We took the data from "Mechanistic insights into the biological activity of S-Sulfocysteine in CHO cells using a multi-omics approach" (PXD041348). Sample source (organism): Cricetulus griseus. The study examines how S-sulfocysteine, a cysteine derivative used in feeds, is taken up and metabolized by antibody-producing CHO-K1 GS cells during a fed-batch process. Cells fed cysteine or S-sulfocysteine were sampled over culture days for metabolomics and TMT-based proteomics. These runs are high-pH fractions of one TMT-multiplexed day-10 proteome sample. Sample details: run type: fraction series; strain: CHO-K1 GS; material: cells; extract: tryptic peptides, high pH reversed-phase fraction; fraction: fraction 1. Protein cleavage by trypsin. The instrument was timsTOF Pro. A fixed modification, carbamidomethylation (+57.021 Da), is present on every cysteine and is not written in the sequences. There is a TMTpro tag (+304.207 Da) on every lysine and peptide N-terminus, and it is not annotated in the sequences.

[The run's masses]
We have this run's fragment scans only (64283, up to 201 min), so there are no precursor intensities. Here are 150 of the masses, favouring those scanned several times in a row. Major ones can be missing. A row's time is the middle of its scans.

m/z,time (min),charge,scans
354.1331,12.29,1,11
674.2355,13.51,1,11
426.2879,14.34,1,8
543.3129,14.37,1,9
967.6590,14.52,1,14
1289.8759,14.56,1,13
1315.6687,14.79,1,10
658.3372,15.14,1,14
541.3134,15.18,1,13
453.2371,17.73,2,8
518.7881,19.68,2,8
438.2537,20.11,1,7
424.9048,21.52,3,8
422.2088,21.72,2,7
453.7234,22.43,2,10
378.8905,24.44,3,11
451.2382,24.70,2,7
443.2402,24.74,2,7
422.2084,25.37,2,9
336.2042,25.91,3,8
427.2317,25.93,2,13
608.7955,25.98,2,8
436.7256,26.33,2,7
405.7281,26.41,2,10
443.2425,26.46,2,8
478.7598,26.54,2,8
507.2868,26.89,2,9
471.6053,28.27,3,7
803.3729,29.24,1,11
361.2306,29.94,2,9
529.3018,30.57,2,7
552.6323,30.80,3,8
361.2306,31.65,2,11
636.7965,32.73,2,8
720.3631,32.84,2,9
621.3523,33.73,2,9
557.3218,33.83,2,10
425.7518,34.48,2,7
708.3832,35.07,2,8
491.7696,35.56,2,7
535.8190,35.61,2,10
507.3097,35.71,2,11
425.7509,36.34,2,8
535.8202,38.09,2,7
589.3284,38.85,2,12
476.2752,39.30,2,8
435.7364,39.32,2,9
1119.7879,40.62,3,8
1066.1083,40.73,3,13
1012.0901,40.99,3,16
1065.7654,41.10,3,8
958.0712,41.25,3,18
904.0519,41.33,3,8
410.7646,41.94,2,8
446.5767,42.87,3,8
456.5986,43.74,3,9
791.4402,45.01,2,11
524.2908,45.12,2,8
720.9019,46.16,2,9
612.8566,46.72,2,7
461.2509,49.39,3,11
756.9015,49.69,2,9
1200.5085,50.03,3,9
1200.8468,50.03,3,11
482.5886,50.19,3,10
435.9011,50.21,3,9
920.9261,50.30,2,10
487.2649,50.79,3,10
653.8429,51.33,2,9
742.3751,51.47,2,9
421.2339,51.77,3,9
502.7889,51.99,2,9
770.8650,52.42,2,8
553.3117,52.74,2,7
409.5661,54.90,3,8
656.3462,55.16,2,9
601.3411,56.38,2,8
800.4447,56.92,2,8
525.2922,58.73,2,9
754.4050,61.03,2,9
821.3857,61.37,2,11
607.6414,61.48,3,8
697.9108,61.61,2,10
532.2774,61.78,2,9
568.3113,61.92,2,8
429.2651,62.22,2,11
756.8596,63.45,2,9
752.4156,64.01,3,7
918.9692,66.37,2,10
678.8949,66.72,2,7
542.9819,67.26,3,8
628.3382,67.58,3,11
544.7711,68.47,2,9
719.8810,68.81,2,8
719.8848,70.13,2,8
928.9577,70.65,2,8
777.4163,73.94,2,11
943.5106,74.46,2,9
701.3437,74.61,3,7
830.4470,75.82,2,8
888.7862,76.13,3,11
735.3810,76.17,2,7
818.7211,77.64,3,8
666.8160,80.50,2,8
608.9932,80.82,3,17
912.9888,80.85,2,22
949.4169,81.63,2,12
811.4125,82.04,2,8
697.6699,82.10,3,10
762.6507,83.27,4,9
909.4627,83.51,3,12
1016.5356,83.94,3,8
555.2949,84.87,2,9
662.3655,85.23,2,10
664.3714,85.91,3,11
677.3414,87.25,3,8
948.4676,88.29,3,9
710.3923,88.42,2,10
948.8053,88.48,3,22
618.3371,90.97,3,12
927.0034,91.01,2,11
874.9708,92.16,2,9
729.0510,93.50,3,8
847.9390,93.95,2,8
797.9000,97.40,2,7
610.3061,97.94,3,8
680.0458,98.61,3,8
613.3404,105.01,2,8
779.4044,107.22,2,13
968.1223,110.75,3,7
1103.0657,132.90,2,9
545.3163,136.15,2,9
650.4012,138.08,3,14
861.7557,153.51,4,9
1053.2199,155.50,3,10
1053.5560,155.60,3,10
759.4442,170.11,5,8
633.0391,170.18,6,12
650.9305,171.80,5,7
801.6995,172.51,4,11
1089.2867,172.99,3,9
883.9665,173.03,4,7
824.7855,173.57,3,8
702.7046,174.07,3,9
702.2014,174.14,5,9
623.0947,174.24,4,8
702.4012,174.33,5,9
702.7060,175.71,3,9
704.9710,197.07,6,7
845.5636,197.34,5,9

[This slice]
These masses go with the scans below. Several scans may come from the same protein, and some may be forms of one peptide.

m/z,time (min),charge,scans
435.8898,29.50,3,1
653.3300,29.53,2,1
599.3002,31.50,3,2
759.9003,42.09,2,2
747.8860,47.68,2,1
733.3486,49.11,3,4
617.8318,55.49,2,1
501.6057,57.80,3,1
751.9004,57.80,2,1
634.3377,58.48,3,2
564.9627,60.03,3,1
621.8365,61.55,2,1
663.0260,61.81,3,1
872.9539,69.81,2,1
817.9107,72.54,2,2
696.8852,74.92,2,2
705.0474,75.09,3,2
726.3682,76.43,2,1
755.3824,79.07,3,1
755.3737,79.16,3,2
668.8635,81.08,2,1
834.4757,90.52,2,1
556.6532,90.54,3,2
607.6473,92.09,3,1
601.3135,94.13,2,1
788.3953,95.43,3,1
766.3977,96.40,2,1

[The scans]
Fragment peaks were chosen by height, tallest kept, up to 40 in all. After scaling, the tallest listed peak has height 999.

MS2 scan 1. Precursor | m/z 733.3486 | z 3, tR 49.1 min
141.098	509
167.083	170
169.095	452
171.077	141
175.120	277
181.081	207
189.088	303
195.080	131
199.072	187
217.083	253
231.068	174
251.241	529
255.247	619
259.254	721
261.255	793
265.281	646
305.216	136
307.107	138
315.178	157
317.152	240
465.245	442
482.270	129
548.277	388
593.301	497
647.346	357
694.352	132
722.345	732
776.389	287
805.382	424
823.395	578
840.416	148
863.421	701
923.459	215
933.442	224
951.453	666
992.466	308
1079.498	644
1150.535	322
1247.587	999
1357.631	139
Proposed peptides:
- CQETQPASESEVSASQR (confidence 99%)
From: Protein SGT1 homolog (Sugt1, A0A8C2MWC2)
Fragment ions:
175.120 y1
189.088 int. SE-28
199.072 int. SE-18
217.083 int. SE
305.216 whole tag
465.245 b1
548.277 y5
593.301 b2
647.346 y6
694.352 a3
722.345 b3
776.389 y7
805.382 b4-18
823.395 b4
863.421 y8
923.459 a5
933.442 b5-18
951.453 b5
992.466 y9
1079.498 y10
1150.535 y11
1247.587 y12
1357.631 y13-18

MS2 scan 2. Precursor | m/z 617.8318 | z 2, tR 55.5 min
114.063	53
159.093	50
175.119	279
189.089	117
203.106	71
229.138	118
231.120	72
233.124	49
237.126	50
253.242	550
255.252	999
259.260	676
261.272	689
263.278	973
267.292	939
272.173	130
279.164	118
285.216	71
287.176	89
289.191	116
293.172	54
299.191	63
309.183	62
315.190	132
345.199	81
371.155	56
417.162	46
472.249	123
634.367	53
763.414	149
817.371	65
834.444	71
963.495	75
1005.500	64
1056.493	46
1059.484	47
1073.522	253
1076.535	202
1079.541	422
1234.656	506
Proposed peptides:
- LSEEAEPR (confidence 90%)
From: non-specific serine/threonine protein kinase (Stk10, A0A9J7GAF4)
Fragment ions:
175.119 y1
272.173 y2
472.249 y4
634.367 b3
763.414 b4
817.371 y7
834.444 b5
963.495 b6
1234.656 prec

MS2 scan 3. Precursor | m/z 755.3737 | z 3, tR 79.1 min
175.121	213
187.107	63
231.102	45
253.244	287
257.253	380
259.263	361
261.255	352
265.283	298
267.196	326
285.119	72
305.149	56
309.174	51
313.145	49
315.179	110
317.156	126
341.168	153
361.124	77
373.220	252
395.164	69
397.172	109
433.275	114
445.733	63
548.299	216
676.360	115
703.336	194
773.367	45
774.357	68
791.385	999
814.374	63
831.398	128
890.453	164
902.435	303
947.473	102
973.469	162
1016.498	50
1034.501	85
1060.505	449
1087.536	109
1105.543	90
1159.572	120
Proposed peptides:
- GADQDVGSAVSAAQSQDPTR (confidence 99%)
From: Translation initiation factor eIF2B subunit delta (Eif2b4, A0A8C2MHI5)
Fragment ions:
175.121 y1
187.107 int. VS
373.220 y3
433.275 b2
548.299 b3
676.360 b4
703.336 y6
773.367 b5-18
774.357 b5-17
791.385 b5
814.374 y7-17
831.398 y7
890.453 b6
902.435 y8
947.473 b7
973.469 y9
1016.498 b8-18
1034.501 b8
1060.505 y10
1087.536 b9-18
1105.543 b9
1159.572 y11

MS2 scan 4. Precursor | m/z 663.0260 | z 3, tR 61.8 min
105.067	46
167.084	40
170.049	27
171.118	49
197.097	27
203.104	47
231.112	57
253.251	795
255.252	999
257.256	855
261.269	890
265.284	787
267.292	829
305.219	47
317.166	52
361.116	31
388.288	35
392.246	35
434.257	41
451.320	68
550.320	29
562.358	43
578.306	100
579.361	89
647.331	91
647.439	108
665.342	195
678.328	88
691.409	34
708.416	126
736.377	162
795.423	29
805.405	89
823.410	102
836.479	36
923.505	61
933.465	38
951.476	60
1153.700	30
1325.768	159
Proposed peptides:
- SGESASQLSQEQK (confidence 99%)
From: Protein phosphatase 1 regulatory subunit 21 (Ppp1r21, A0A9J7JSV8)
Fragment ions:
392.246 b1
451.320 y1
550.320 a3
562.358 y2-17
578.306 b3
647.331 b4-18
665.342 b4
708.416 y3
736.377 b5
805.405 b6-18
823.410 b6
836.479 y4
923.505 y5
933.465 b7-18
951.476 b7

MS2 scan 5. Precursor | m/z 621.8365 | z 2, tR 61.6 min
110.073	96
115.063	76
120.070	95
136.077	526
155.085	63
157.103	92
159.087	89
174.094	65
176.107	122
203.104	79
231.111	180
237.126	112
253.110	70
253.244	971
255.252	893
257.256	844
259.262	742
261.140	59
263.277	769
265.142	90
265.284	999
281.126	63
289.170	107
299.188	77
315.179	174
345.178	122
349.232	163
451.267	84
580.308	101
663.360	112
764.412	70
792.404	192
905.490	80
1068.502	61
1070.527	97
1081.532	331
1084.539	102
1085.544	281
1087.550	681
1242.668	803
Proposed peptides:
- GTAEELYR (confidence 55%)
From: Coronin (Coro1b, G3I3Z5), if the peptide is right
Fragment ions:
136.077 imm. Y
451.267 y3
580.308 y4
663.360 b4
764.412 a5
792.404 b5
905.490 b6
1242.668 prec

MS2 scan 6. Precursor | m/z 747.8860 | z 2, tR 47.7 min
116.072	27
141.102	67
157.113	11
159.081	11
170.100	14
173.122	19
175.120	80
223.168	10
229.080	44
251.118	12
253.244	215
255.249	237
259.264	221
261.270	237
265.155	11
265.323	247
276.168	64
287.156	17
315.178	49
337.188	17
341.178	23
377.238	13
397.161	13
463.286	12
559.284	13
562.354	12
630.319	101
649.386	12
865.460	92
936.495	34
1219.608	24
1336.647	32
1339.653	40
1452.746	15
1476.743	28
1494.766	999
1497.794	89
Proposed peptides:
- GTVSTDAPADTR (confidence 90%)
From: DNA repair endonuclease XPF (ERCC4, Q9QYM7)
Fragment ions:
175.120 y1
276.168 y2
463.286 b2
559.284 y5
562.354 b3
630.319 y6
649.386 b4
865.460 b6
936.495 b7
1219.608 b10
1494.766 prec

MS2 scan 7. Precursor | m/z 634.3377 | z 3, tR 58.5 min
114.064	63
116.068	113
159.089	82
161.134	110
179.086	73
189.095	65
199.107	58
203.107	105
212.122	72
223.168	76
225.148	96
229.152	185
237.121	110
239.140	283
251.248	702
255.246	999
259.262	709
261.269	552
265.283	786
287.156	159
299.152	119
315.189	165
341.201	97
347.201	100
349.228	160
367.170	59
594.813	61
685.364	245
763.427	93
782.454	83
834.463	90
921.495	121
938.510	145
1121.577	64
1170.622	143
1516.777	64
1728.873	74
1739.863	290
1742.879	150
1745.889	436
Against scan 2, the neutral mass is about 666.34 Da heavier. Recurring here: that scan's b4 and b5. Moved by the same mass: that scan's y2 to 938.510 (y8 here).
Proposed peptides:
- LSEEAEPRPTTPNR (confidence 90%)
From: non-specific serine/threonine protein kinase (Stk10, A0A9J7GAF4)
Fragment ions:
685.364 y6
763.427 b4
834.463 b5
921.495 y8-17
938.510 y8
1121.577 y10-17

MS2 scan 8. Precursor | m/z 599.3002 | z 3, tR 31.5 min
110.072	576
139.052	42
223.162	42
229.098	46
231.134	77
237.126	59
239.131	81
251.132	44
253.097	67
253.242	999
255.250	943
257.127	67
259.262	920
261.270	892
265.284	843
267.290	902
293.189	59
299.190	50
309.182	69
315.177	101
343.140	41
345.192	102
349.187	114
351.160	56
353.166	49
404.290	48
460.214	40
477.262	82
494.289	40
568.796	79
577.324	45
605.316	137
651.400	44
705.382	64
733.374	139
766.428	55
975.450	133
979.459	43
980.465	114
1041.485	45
Proposed peptides:
- GDQQHCDEAK (confidence 75%)
From: Ribosomal protein (Rpl10a, A0A8C2MZX3), if the peptide is right
Fragment ions:
110.072 imm. H
477.262 b2
577.324 a3
605.316 b3
651.400 y3
705.382 a4
733.374 b4
766.428 y4

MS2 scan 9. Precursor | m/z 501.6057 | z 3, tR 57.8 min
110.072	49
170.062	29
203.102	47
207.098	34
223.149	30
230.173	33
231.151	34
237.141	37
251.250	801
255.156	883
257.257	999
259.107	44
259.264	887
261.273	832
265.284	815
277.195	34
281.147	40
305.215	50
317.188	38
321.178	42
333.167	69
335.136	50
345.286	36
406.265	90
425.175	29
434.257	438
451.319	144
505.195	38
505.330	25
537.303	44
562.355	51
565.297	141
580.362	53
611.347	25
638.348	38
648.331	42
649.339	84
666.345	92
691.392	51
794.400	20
Proposed peptides:
- EMTQEEK (confidence 99%)
From: Translation initiation factor eIF2B subunit delta (Eif2b4, A0A8C2MHI5)
Fragment ions:
305.215 whole tag
406.265 a1
434.257 b1
451.319 y1
537.303 a2
562.355 y2-18
565.297 b2
580.362 y2
638.348 a3
648.331 b3-18
666.345 b3
691.392 y3-18
794.400 b4

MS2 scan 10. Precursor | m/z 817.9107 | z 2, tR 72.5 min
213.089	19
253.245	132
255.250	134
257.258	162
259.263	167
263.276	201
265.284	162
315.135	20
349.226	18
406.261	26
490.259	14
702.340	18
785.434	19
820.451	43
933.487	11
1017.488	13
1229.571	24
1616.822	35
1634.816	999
Proposed peptides:
- TPDSEVPDVESR (confidence 90%)
From: Protein phosphatase 1 regulatory subunit 21 (Ppp1r21, A0A9J7JSV8)
Fragment ions:
406.261 b1
490.259 y4
702.340 y6
933.487 b6
1017.488 y9
1229.571 y11
1634.816 prec

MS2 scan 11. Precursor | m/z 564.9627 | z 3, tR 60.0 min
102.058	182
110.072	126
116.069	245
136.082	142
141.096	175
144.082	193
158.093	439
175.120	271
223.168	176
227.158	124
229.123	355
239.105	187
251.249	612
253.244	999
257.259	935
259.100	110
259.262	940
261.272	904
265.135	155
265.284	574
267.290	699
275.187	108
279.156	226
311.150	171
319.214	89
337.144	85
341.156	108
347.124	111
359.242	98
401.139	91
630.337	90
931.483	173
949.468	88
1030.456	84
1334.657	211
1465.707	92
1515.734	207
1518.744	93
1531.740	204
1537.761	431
Proposed peptides:
- EGRDETNLDLAR (confidence 90%)
From: DNA repair endonuclease XPF (ERCC4, Q9QYM7)
Fragment ions:
158.093 y1-17
175.120 y1
229.123 y4-17^2
359.242 y3
931.483 y8
1334.657 b9

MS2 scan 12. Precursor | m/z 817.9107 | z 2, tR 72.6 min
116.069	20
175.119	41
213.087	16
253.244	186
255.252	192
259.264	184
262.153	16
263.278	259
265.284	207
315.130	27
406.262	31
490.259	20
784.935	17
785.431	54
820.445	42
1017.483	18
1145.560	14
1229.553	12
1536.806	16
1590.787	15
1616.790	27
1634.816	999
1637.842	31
The same precursor as scan 10 and at about the same time. The peaks in common include scan 10's b1, y4, y9 and y11.
Proposed peptides:
- TPDSEVPDVESR (confidence 90%)
From: Protein phosphatase 1 regulatory subunit 21 (Ppp1r21, A0A9J7JSV8)
Fragment ions:
175.119 y1
262.153 y2
406.262 b1
490.259 y4
1017.483 y9
1145.560 b8
1229.553 y11
1634.816 prec

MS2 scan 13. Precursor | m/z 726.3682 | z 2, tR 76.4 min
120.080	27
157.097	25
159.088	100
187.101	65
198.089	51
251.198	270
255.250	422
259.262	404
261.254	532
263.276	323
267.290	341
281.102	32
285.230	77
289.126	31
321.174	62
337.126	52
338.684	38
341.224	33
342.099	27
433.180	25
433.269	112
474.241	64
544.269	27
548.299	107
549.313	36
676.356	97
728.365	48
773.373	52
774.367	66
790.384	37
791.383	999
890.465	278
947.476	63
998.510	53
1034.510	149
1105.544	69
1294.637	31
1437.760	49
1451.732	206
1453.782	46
Against scan 3, this peptide measures about 812.38 Da lighter. Shared peaks include scan 3's b2, b3, b4, b5, b6, b7, b8 and b9.
Proposed peptides:
- GADQDVGSAVSAA (confidence 99%)
From: Translation initiation factor eIF2B subunit delta (Eif2b4, A0A8C2MHI5)
Fragment ions:
433.269 b2
544.269 y7-18
548.299 b3
676.356 b4
773.373 b5-18
774.367 b5-17
791.383 b5
890.465 b6
947.476 b7
1034.510 b8
1105.544 b9
1451.732 prec

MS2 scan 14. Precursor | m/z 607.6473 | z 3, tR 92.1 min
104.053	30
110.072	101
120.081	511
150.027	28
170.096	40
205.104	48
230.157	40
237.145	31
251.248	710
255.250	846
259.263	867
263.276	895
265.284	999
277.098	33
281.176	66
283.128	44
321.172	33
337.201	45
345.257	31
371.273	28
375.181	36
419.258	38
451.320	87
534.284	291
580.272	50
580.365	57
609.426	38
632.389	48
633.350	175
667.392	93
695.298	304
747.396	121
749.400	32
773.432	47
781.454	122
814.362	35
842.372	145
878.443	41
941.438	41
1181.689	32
Proposed peptides:
- NDVNMEFSEK (confidence 99%)
From: Protein SGT1 homolog (Sugt1, A0A8C2MWC2)
Fragment ions:
104.053 imm. M
120.081 imm. F
419.258 b1
451.320 y1
534.284 b2
580.365 y2
633.350 b3
667.392 y3
747.396 b4
878.443 b5

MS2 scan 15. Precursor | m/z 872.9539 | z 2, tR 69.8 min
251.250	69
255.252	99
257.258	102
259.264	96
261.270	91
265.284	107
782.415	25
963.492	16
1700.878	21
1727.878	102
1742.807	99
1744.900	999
Proposed peptides:
- LSEEAEPRPTTPN (confidence 60%)
From: non-specific serine/threonine protein kinase (Stk10, A0A9J7GAF4), if the peptide is right
Fragment ions:
782.415 y7
963.492 b6
1744.900 prec

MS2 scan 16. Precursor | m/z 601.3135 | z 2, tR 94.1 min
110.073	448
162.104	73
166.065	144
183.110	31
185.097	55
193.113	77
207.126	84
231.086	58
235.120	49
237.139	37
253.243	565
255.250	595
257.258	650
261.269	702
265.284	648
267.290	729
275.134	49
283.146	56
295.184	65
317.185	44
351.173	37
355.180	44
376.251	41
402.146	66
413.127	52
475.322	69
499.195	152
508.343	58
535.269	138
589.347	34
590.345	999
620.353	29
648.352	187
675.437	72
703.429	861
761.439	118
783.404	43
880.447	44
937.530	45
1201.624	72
Proposed peptides:
- AVDIPHMD (confidence 99%)
From: Ribosomal protein (Rpl10a, A0A8C2MZX3)
Fragment ions:
110.073 imm. H
376.251 b1
402.146 y3
475.322 b2
499.195 y4
590.345 b3
675.437 a4
703.429 b4
1201.624 prec

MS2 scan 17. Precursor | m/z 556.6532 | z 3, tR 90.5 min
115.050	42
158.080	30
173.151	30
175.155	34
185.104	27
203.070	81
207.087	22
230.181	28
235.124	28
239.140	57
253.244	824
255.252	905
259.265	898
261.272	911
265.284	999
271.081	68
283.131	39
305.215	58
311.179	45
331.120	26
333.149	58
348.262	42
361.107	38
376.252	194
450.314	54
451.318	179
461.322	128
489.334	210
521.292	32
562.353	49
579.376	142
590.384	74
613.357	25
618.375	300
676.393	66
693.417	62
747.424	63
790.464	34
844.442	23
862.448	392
Proposed peptides:
- ALEEDLNQK (confidence 99%)
From: non-specific serine/threonine protein kinase (Stk10, A0A9J7GAF4)
Fragment ions:
305.215 whole tag
376.252 b1
451.318 y1
489.334 b2
562.353 y2-17
579.376 y2
590.384 a3
618.375 b3
676.393 y3-17
693.417 y3
747.424 b4
844.442 b5-18
862.448 b5

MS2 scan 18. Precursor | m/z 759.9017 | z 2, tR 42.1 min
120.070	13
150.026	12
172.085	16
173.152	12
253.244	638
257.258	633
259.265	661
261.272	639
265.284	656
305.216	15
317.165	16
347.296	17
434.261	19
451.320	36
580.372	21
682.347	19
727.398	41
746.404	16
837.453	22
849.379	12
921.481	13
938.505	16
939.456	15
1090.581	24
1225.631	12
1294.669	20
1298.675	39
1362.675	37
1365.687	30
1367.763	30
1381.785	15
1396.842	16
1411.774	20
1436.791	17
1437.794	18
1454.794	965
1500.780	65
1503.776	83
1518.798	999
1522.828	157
Relative to scan 9, the neutral mass is about 15.99 Da heavier. The peaks in common include that scan's b1, y1 and y2. Moved by the same mass: that scan's b3 to 682.347.
Proposed peptides:
- EM(ox)TQEEK (confidence 90%)
From: Translation initiation factor eIF2B subunit delta (Eif2b4, A0A8C2MHI5)
Fragment ions:
305.216 whole tag
434.261 b1
451.320 y1
580.372 y2
682.347 b3
746.404 b4-64
837.453 y4
921.481 y5-17
938.505 y5
939.456 b5

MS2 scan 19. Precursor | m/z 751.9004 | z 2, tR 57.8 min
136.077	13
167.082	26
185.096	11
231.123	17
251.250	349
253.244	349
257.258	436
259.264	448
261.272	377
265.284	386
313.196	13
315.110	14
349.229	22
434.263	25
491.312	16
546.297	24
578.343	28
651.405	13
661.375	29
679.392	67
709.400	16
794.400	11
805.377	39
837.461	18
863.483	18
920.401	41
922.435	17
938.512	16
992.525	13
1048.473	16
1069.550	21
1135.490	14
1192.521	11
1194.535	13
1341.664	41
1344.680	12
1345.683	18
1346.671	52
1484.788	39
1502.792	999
Relative to scan 18, the neutral mass is about 16.00 Da lighter. The peaks in common include that scan's b1, y4 and y5.
Proposed peptides:
- EMTQEEK (confidence 90%)
From: Translation initiation factor eIF2B subunit delta (Eif2b4, A0A8C2MHI5)
Fragment ions:
434.263 b1
709.400 y3
794.400 b4
837.461 y4
938.512 y5
1069.550 y6
1502.792 prec
Looks chimeric with: SVSTPSEAGSQDSGDGAVGSR/3 at m/z 752.36, with b2 491.312, y6 546.297, b3 578.343, b4 679.392, y9 805.377, b6 863.483, y10 920.401, b7 992.525, y12 1135.490, y13 1192.521

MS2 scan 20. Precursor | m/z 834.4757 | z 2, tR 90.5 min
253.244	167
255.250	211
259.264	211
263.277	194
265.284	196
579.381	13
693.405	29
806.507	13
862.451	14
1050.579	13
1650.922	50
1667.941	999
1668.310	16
Proposed peptides:
- ALEEDLNQK (confidence 90%)
From: non-specific serine/threonine protein kinase (Stk10, A0A9J7GAF4)
Fragment ions:
579.381 y2
806.507 y4
862.451 b5
1050.579 y6
1667.941 prec

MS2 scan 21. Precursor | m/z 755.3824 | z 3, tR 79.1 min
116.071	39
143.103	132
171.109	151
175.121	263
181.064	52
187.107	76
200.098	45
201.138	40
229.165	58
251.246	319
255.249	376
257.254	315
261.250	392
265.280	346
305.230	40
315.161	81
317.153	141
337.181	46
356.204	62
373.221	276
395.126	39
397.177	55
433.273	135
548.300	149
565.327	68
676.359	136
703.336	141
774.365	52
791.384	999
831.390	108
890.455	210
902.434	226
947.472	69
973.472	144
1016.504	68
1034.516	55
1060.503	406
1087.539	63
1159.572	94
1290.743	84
Same precursor as scan 3 and at about the same time. The peaks in common include scan 3's y1, y3, y6, y7, y8, y9, y10 and y11.
Proposed peptides:
- GADQDVGSAVSAAQSQDPTR (confidence 90%)
From: Translation initiation factor eIF2B subunit delta (Eif2b4, A0A8C2MHI5)
Fragment ions:
175.121 y1
187.107 int. VS
373.221 y3
433.273 b2
548.300 b3
676.359 b4
703.336 y6
774.365 b5-17
791.384 b5
831.390 y7
890.455 b6
902.434 y8
947.472 b7
973.472 y9
1016.504 b8-18
1034.516 b8
1060.503 y10
1087.539 b9-18
1159.572 y11

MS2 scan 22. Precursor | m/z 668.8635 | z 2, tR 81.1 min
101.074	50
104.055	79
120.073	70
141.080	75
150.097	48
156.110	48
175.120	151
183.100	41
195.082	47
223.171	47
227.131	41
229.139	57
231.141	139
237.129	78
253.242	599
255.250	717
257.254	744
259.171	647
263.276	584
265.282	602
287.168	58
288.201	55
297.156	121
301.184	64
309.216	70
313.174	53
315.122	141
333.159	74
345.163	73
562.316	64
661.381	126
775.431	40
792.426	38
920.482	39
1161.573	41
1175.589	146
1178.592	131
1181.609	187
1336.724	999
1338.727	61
Proposed peptides:
- QEVMQELR (confidence 80%)
From: Coronin (Coro1b, G3I3Z5), if the peptide is right
Fragment ions:
104.055 imm. M
175.120 y1
288.201 y2
562.316 b2
661.381 b3
792.426 b4
920.482 b5
1336.724 prec

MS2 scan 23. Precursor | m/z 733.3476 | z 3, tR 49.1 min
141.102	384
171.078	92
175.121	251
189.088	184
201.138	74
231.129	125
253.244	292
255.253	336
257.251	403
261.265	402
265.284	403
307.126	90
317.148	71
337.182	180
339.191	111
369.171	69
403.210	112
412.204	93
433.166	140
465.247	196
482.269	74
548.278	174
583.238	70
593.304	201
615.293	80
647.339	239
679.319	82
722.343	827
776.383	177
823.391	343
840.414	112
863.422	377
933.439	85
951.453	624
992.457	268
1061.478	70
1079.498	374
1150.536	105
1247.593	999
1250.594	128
Same precursor as scan 1 and at about the same time. Shared peaks include that scan's y5, y6, y7, y8, y9, y10, y11 and y12.
Proposed peptides:
- CQETQPASESEVSASQR (confidence 99%)
From: Protein SGT1 homolog (Sugt1, A0A8C2MWC2)
Fragment ions:
175.121 y1
231.129 y4^2
465.247 b1
548.278 y5
593.304 b2
615.293 y12-18^2
647.339 y6
679.319 y13-18^2
722.343 b3
776.383 y7
823.391 b4
863.422 y8
933.439 b5-18
951.453 b5
992.457 y9
1061.478 y10-18
1079.498 y10
1150.536 y11
1247.593 y12

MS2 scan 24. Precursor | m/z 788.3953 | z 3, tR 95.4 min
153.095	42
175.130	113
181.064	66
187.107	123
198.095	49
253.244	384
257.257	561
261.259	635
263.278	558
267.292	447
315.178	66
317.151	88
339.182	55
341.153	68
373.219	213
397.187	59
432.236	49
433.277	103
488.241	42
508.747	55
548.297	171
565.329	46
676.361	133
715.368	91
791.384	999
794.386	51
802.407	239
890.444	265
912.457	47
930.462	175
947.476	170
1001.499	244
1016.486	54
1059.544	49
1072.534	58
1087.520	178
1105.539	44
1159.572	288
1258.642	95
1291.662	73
Against scan 13, this peptide measures about 911.44 Da heavier. Recurring here: scan 13's b2, b3, b4, b5, b7 and b9.
Proposed peptides:
- GADQDVGSAVSAAQSQVDPTR (confidence 99%)
From: a variant or close relative of Translation initiation factor eIF2B subunit delta (Eif2b4, A0A8C2MHI5)
Fragment ions:
187.107 int. VS
373.219 y3
433.277 b2
488.241 y4
548.297 b3
676.361 b4
715.368 y6
791.384 b5
802.407 y7
890.444 b6
912.457 y8-18
930.462 y8
947.476 b7
1001.499 y9
1016.486 b8-18
1072.534 y10
1087.520 b9-18
1105.539 b9
1159.572 y11
1258.642 y12
1291.662 b11

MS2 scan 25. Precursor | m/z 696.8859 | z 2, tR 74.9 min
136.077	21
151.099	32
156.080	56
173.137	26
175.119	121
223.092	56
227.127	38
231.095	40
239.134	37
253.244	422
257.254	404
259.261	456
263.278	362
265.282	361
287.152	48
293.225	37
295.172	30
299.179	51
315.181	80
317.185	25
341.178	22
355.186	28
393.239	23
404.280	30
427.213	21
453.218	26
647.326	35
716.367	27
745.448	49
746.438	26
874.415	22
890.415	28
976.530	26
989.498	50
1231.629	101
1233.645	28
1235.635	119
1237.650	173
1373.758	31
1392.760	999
Proposed peptides:
- VVNETELER (confidence 90%)
From: Disks large-associated protein 5 (Dlgap5, A0A9J7ET83)
Fragment ions:
175.119 y1
404.280 b1
647.326 y5
746.438 b4
890.415 y7
976.530 b6
989.498 y8
1392.760 prec

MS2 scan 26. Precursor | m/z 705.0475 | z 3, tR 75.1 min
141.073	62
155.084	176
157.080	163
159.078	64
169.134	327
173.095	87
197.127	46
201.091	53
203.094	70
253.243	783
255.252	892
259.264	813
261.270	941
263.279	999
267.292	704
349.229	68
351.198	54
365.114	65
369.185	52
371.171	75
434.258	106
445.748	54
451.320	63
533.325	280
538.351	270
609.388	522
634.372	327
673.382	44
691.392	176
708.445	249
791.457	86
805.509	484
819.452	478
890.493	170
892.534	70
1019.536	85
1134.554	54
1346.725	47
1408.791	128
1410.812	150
Proposed peptides:
- EVTGQAEDSSPVASK (confidence 99%)
From: non-specific serine/threonine protein kinase (Stk10, A0A9J7GAF4)
Fragment ions:
434.258 b1
451.320 y1
533.325 b2
538.351 y2
609.388 y3
634.372 b3
673.382 b4-18
691.392 b4
791.457 a5
805.509 y5
819.452 b5
890.493 b6
892.534 y6
1019.536 b7
1134.554 b8

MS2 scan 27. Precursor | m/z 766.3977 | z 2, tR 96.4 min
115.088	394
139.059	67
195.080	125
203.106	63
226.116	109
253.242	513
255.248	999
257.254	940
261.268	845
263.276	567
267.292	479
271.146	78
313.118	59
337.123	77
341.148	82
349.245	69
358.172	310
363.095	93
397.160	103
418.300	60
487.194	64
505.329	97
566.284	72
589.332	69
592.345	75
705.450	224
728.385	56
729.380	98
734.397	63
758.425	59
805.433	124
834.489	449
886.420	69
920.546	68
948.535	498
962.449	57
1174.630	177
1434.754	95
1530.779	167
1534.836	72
Proposed peptides:
- ISSLENPEPQN (confidence 99%)
From: Disks large-associated protein 5 (Dlgap5, A0A9J7ET83)
Fragment ions:
341.148 y3-17
358.172 y3
418.300 b1
505.329 b2
705.450 b4
834.489 b5
948.535 b6
1174.630 b8

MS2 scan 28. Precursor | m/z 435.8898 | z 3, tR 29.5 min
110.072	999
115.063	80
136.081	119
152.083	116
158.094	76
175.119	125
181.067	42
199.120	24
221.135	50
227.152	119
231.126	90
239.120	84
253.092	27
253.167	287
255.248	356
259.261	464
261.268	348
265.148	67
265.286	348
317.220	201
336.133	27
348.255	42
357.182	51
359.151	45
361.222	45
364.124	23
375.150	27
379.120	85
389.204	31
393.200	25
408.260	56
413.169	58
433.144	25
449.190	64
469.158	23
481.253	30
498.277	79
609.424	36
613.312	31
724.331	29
Proposed peptides:
- MEQDHSVR (confidence 99%)
From: non-specific serine/threonine protein kinase (Stk10, A0A9J7GAF4)
Fragment ions:
110.072 imm. H
158.094 y1-17
175.119 y1
361.222 y3
408.260 a1
481.253 y4-17
498.277 y4
613.312 y5
724.331 y6-17

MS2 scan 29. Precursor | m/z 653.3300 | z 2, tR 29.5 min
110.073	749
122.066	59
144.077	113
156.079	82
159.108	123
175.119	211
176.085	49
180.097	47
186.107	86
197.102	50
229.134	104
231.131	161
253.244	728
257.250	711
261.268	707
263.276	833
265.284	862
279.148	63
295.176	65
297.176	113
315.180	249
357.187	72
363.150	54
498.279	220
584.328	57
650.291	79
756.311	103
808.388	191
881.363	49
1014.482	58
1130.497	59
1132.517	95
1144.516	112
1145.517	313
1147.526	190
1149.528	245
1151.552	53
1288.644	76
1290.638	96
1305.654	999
Proposed peptides:
- MEQDHSVR (confidence 90%)
From: non-specific serine/threonine protein kinase (Stk10, A0A9J7GAF4)
Fragment ions:
110.073 imm. H
175.119 y1
498.279 y4
808.388 b4
1014.482 b6-18
1305.654 prec

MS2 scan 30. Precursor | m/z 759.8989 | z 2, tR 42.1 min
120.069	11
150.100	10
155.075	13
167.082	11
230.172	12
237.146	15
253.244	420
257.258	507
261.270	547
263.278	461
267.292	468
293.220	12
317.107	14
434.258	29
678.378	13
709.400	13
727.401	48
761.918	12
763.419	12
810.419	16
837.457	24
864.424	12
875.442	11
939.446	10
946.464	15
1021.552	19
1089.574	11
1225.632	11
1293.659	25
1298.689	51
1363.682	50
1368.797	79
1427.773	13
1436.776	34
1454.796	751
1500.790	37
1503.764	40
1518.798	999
The same precursor as scan 18 and at about the same time. The peaks in common include scan 18's b1, b5 and y4.
Proposed peptides:
- EM(ox)TQEEK (confidence 90%)
From: Translation initiation factor eIF2B subunit delta (Eif2b4, A0A8C2MHI5)
Fragment ions:
434.258 b1
709.400 y3
837.457 y4
875.442 b5-64
939.446 b5
1021.552 y6-64
1518.798 prec

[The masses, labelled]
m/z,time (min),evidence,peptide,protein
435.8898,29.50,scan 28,MEQDHSVR,Stk10
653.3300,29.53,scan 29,MEQDHSVR,Stk10
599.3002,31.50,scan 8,GDQQHCDEAK (uncertain),"Rpl10a, if the peptide is right"
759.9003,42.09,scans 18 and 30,EM(ox)TQEEK,Eif2b4
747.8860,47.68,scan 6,GTVSTDAPADTR,ERCC4
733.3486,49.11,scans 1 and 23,CQETQPASESEVSASQR,Sugt1
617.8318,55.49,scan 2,LSEEAEPR,Stk10
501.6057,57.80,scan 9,EMTQEEK,Eif2b4
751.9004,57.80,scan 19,EMTQEEK,Eif2b4
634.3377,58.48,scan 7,LSEEAEPRPTTPNR,Stk10
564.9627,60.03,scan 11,EGRDETNLDLAR,ERCC4
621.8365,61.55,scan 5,GTAEELYR (uncertain),"Coro1b, if the peptide is right"
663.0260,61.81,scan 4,SGESASQLSQEQK,Ppp1r21
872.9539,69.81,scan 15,LSEEAEPRPTTPN (uncertain),"Stk10, if the peptide is right"
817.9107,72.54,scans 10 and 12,TPDSEVPDVESR,Ppp1r21
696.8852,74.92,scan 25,VVNETELER,Dlgap5
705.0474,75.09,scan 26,EVTGQAEDSSPVASK,Stk10
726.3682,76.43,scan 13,GADQDVGSAVSAA,Eif2b4
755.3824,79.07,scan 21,GADQDVGSAVSAAQSQDPTR,Eif2b4
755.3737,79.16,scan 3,GADQDVGSAVSAAQSQDPTR,Eif2b4
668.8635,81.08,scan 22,QEVMQELR (uncertain),"Coro1b, if the peptide is right"
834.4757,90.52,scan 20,ALEEDLNQK,Stk10
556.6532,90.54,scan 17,ALEEDLNQK,Stk10
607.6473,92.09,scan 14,NDVNMEFSEK,Sugt1
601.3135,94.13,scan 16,AVDIPHMD,Rpl10a
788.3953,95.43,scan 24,GADQDVGSAVSAAQSQVDPTR,a variant or close relative of Eif2b4
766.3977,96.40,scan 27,ISSLENPEPQN,Dlgap5

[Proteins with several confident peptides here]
- Scans 1, 14 and 23: 2 peptides of Protein SGT1 homolog (Sugt1, A0A8C2MWC2). These scans cover residues 122-138 and 166-175 of its 336 residues.
- Scans 2, 7, 17, 20, 26, 28 and 29: 5 peptides of non-specific serine/threonine protein kinase (Stk10, A0A9J7GAF4). These scans cover residues 432-446, 630-637, 926-934 and 944-957 of its 970 residues. Scan 15 may belong here too.
- Scans 3, 9, 13, 18, 19, 21, 24 and 30: 4 peptides of Translation initiation factor eIF2B subunit delta (Eif2b4, A0A8C2MHI5) or of its close relatives.
- Scans 4, 10 and 12: 2 peptides of Protein phosphatase 1 regulatory subunit 21 (Ppp1r21, A0A9J7JSV8). These scans cover residues 93-105 and 652-663 of its 780 residues.
- Scans 6 and 11: 2 peptides of DNA repair endonuclease XPF (ERCC4, Q9QYM7). These scans cover residues 644-667 of its 913 residues.
- Scans 25 and 27: 2 peptides of Disks large-associated protein 5 (Dlgap5, A0A9J7ET83). These scans cover residues 230-238 and 654-664 of its 842 residues.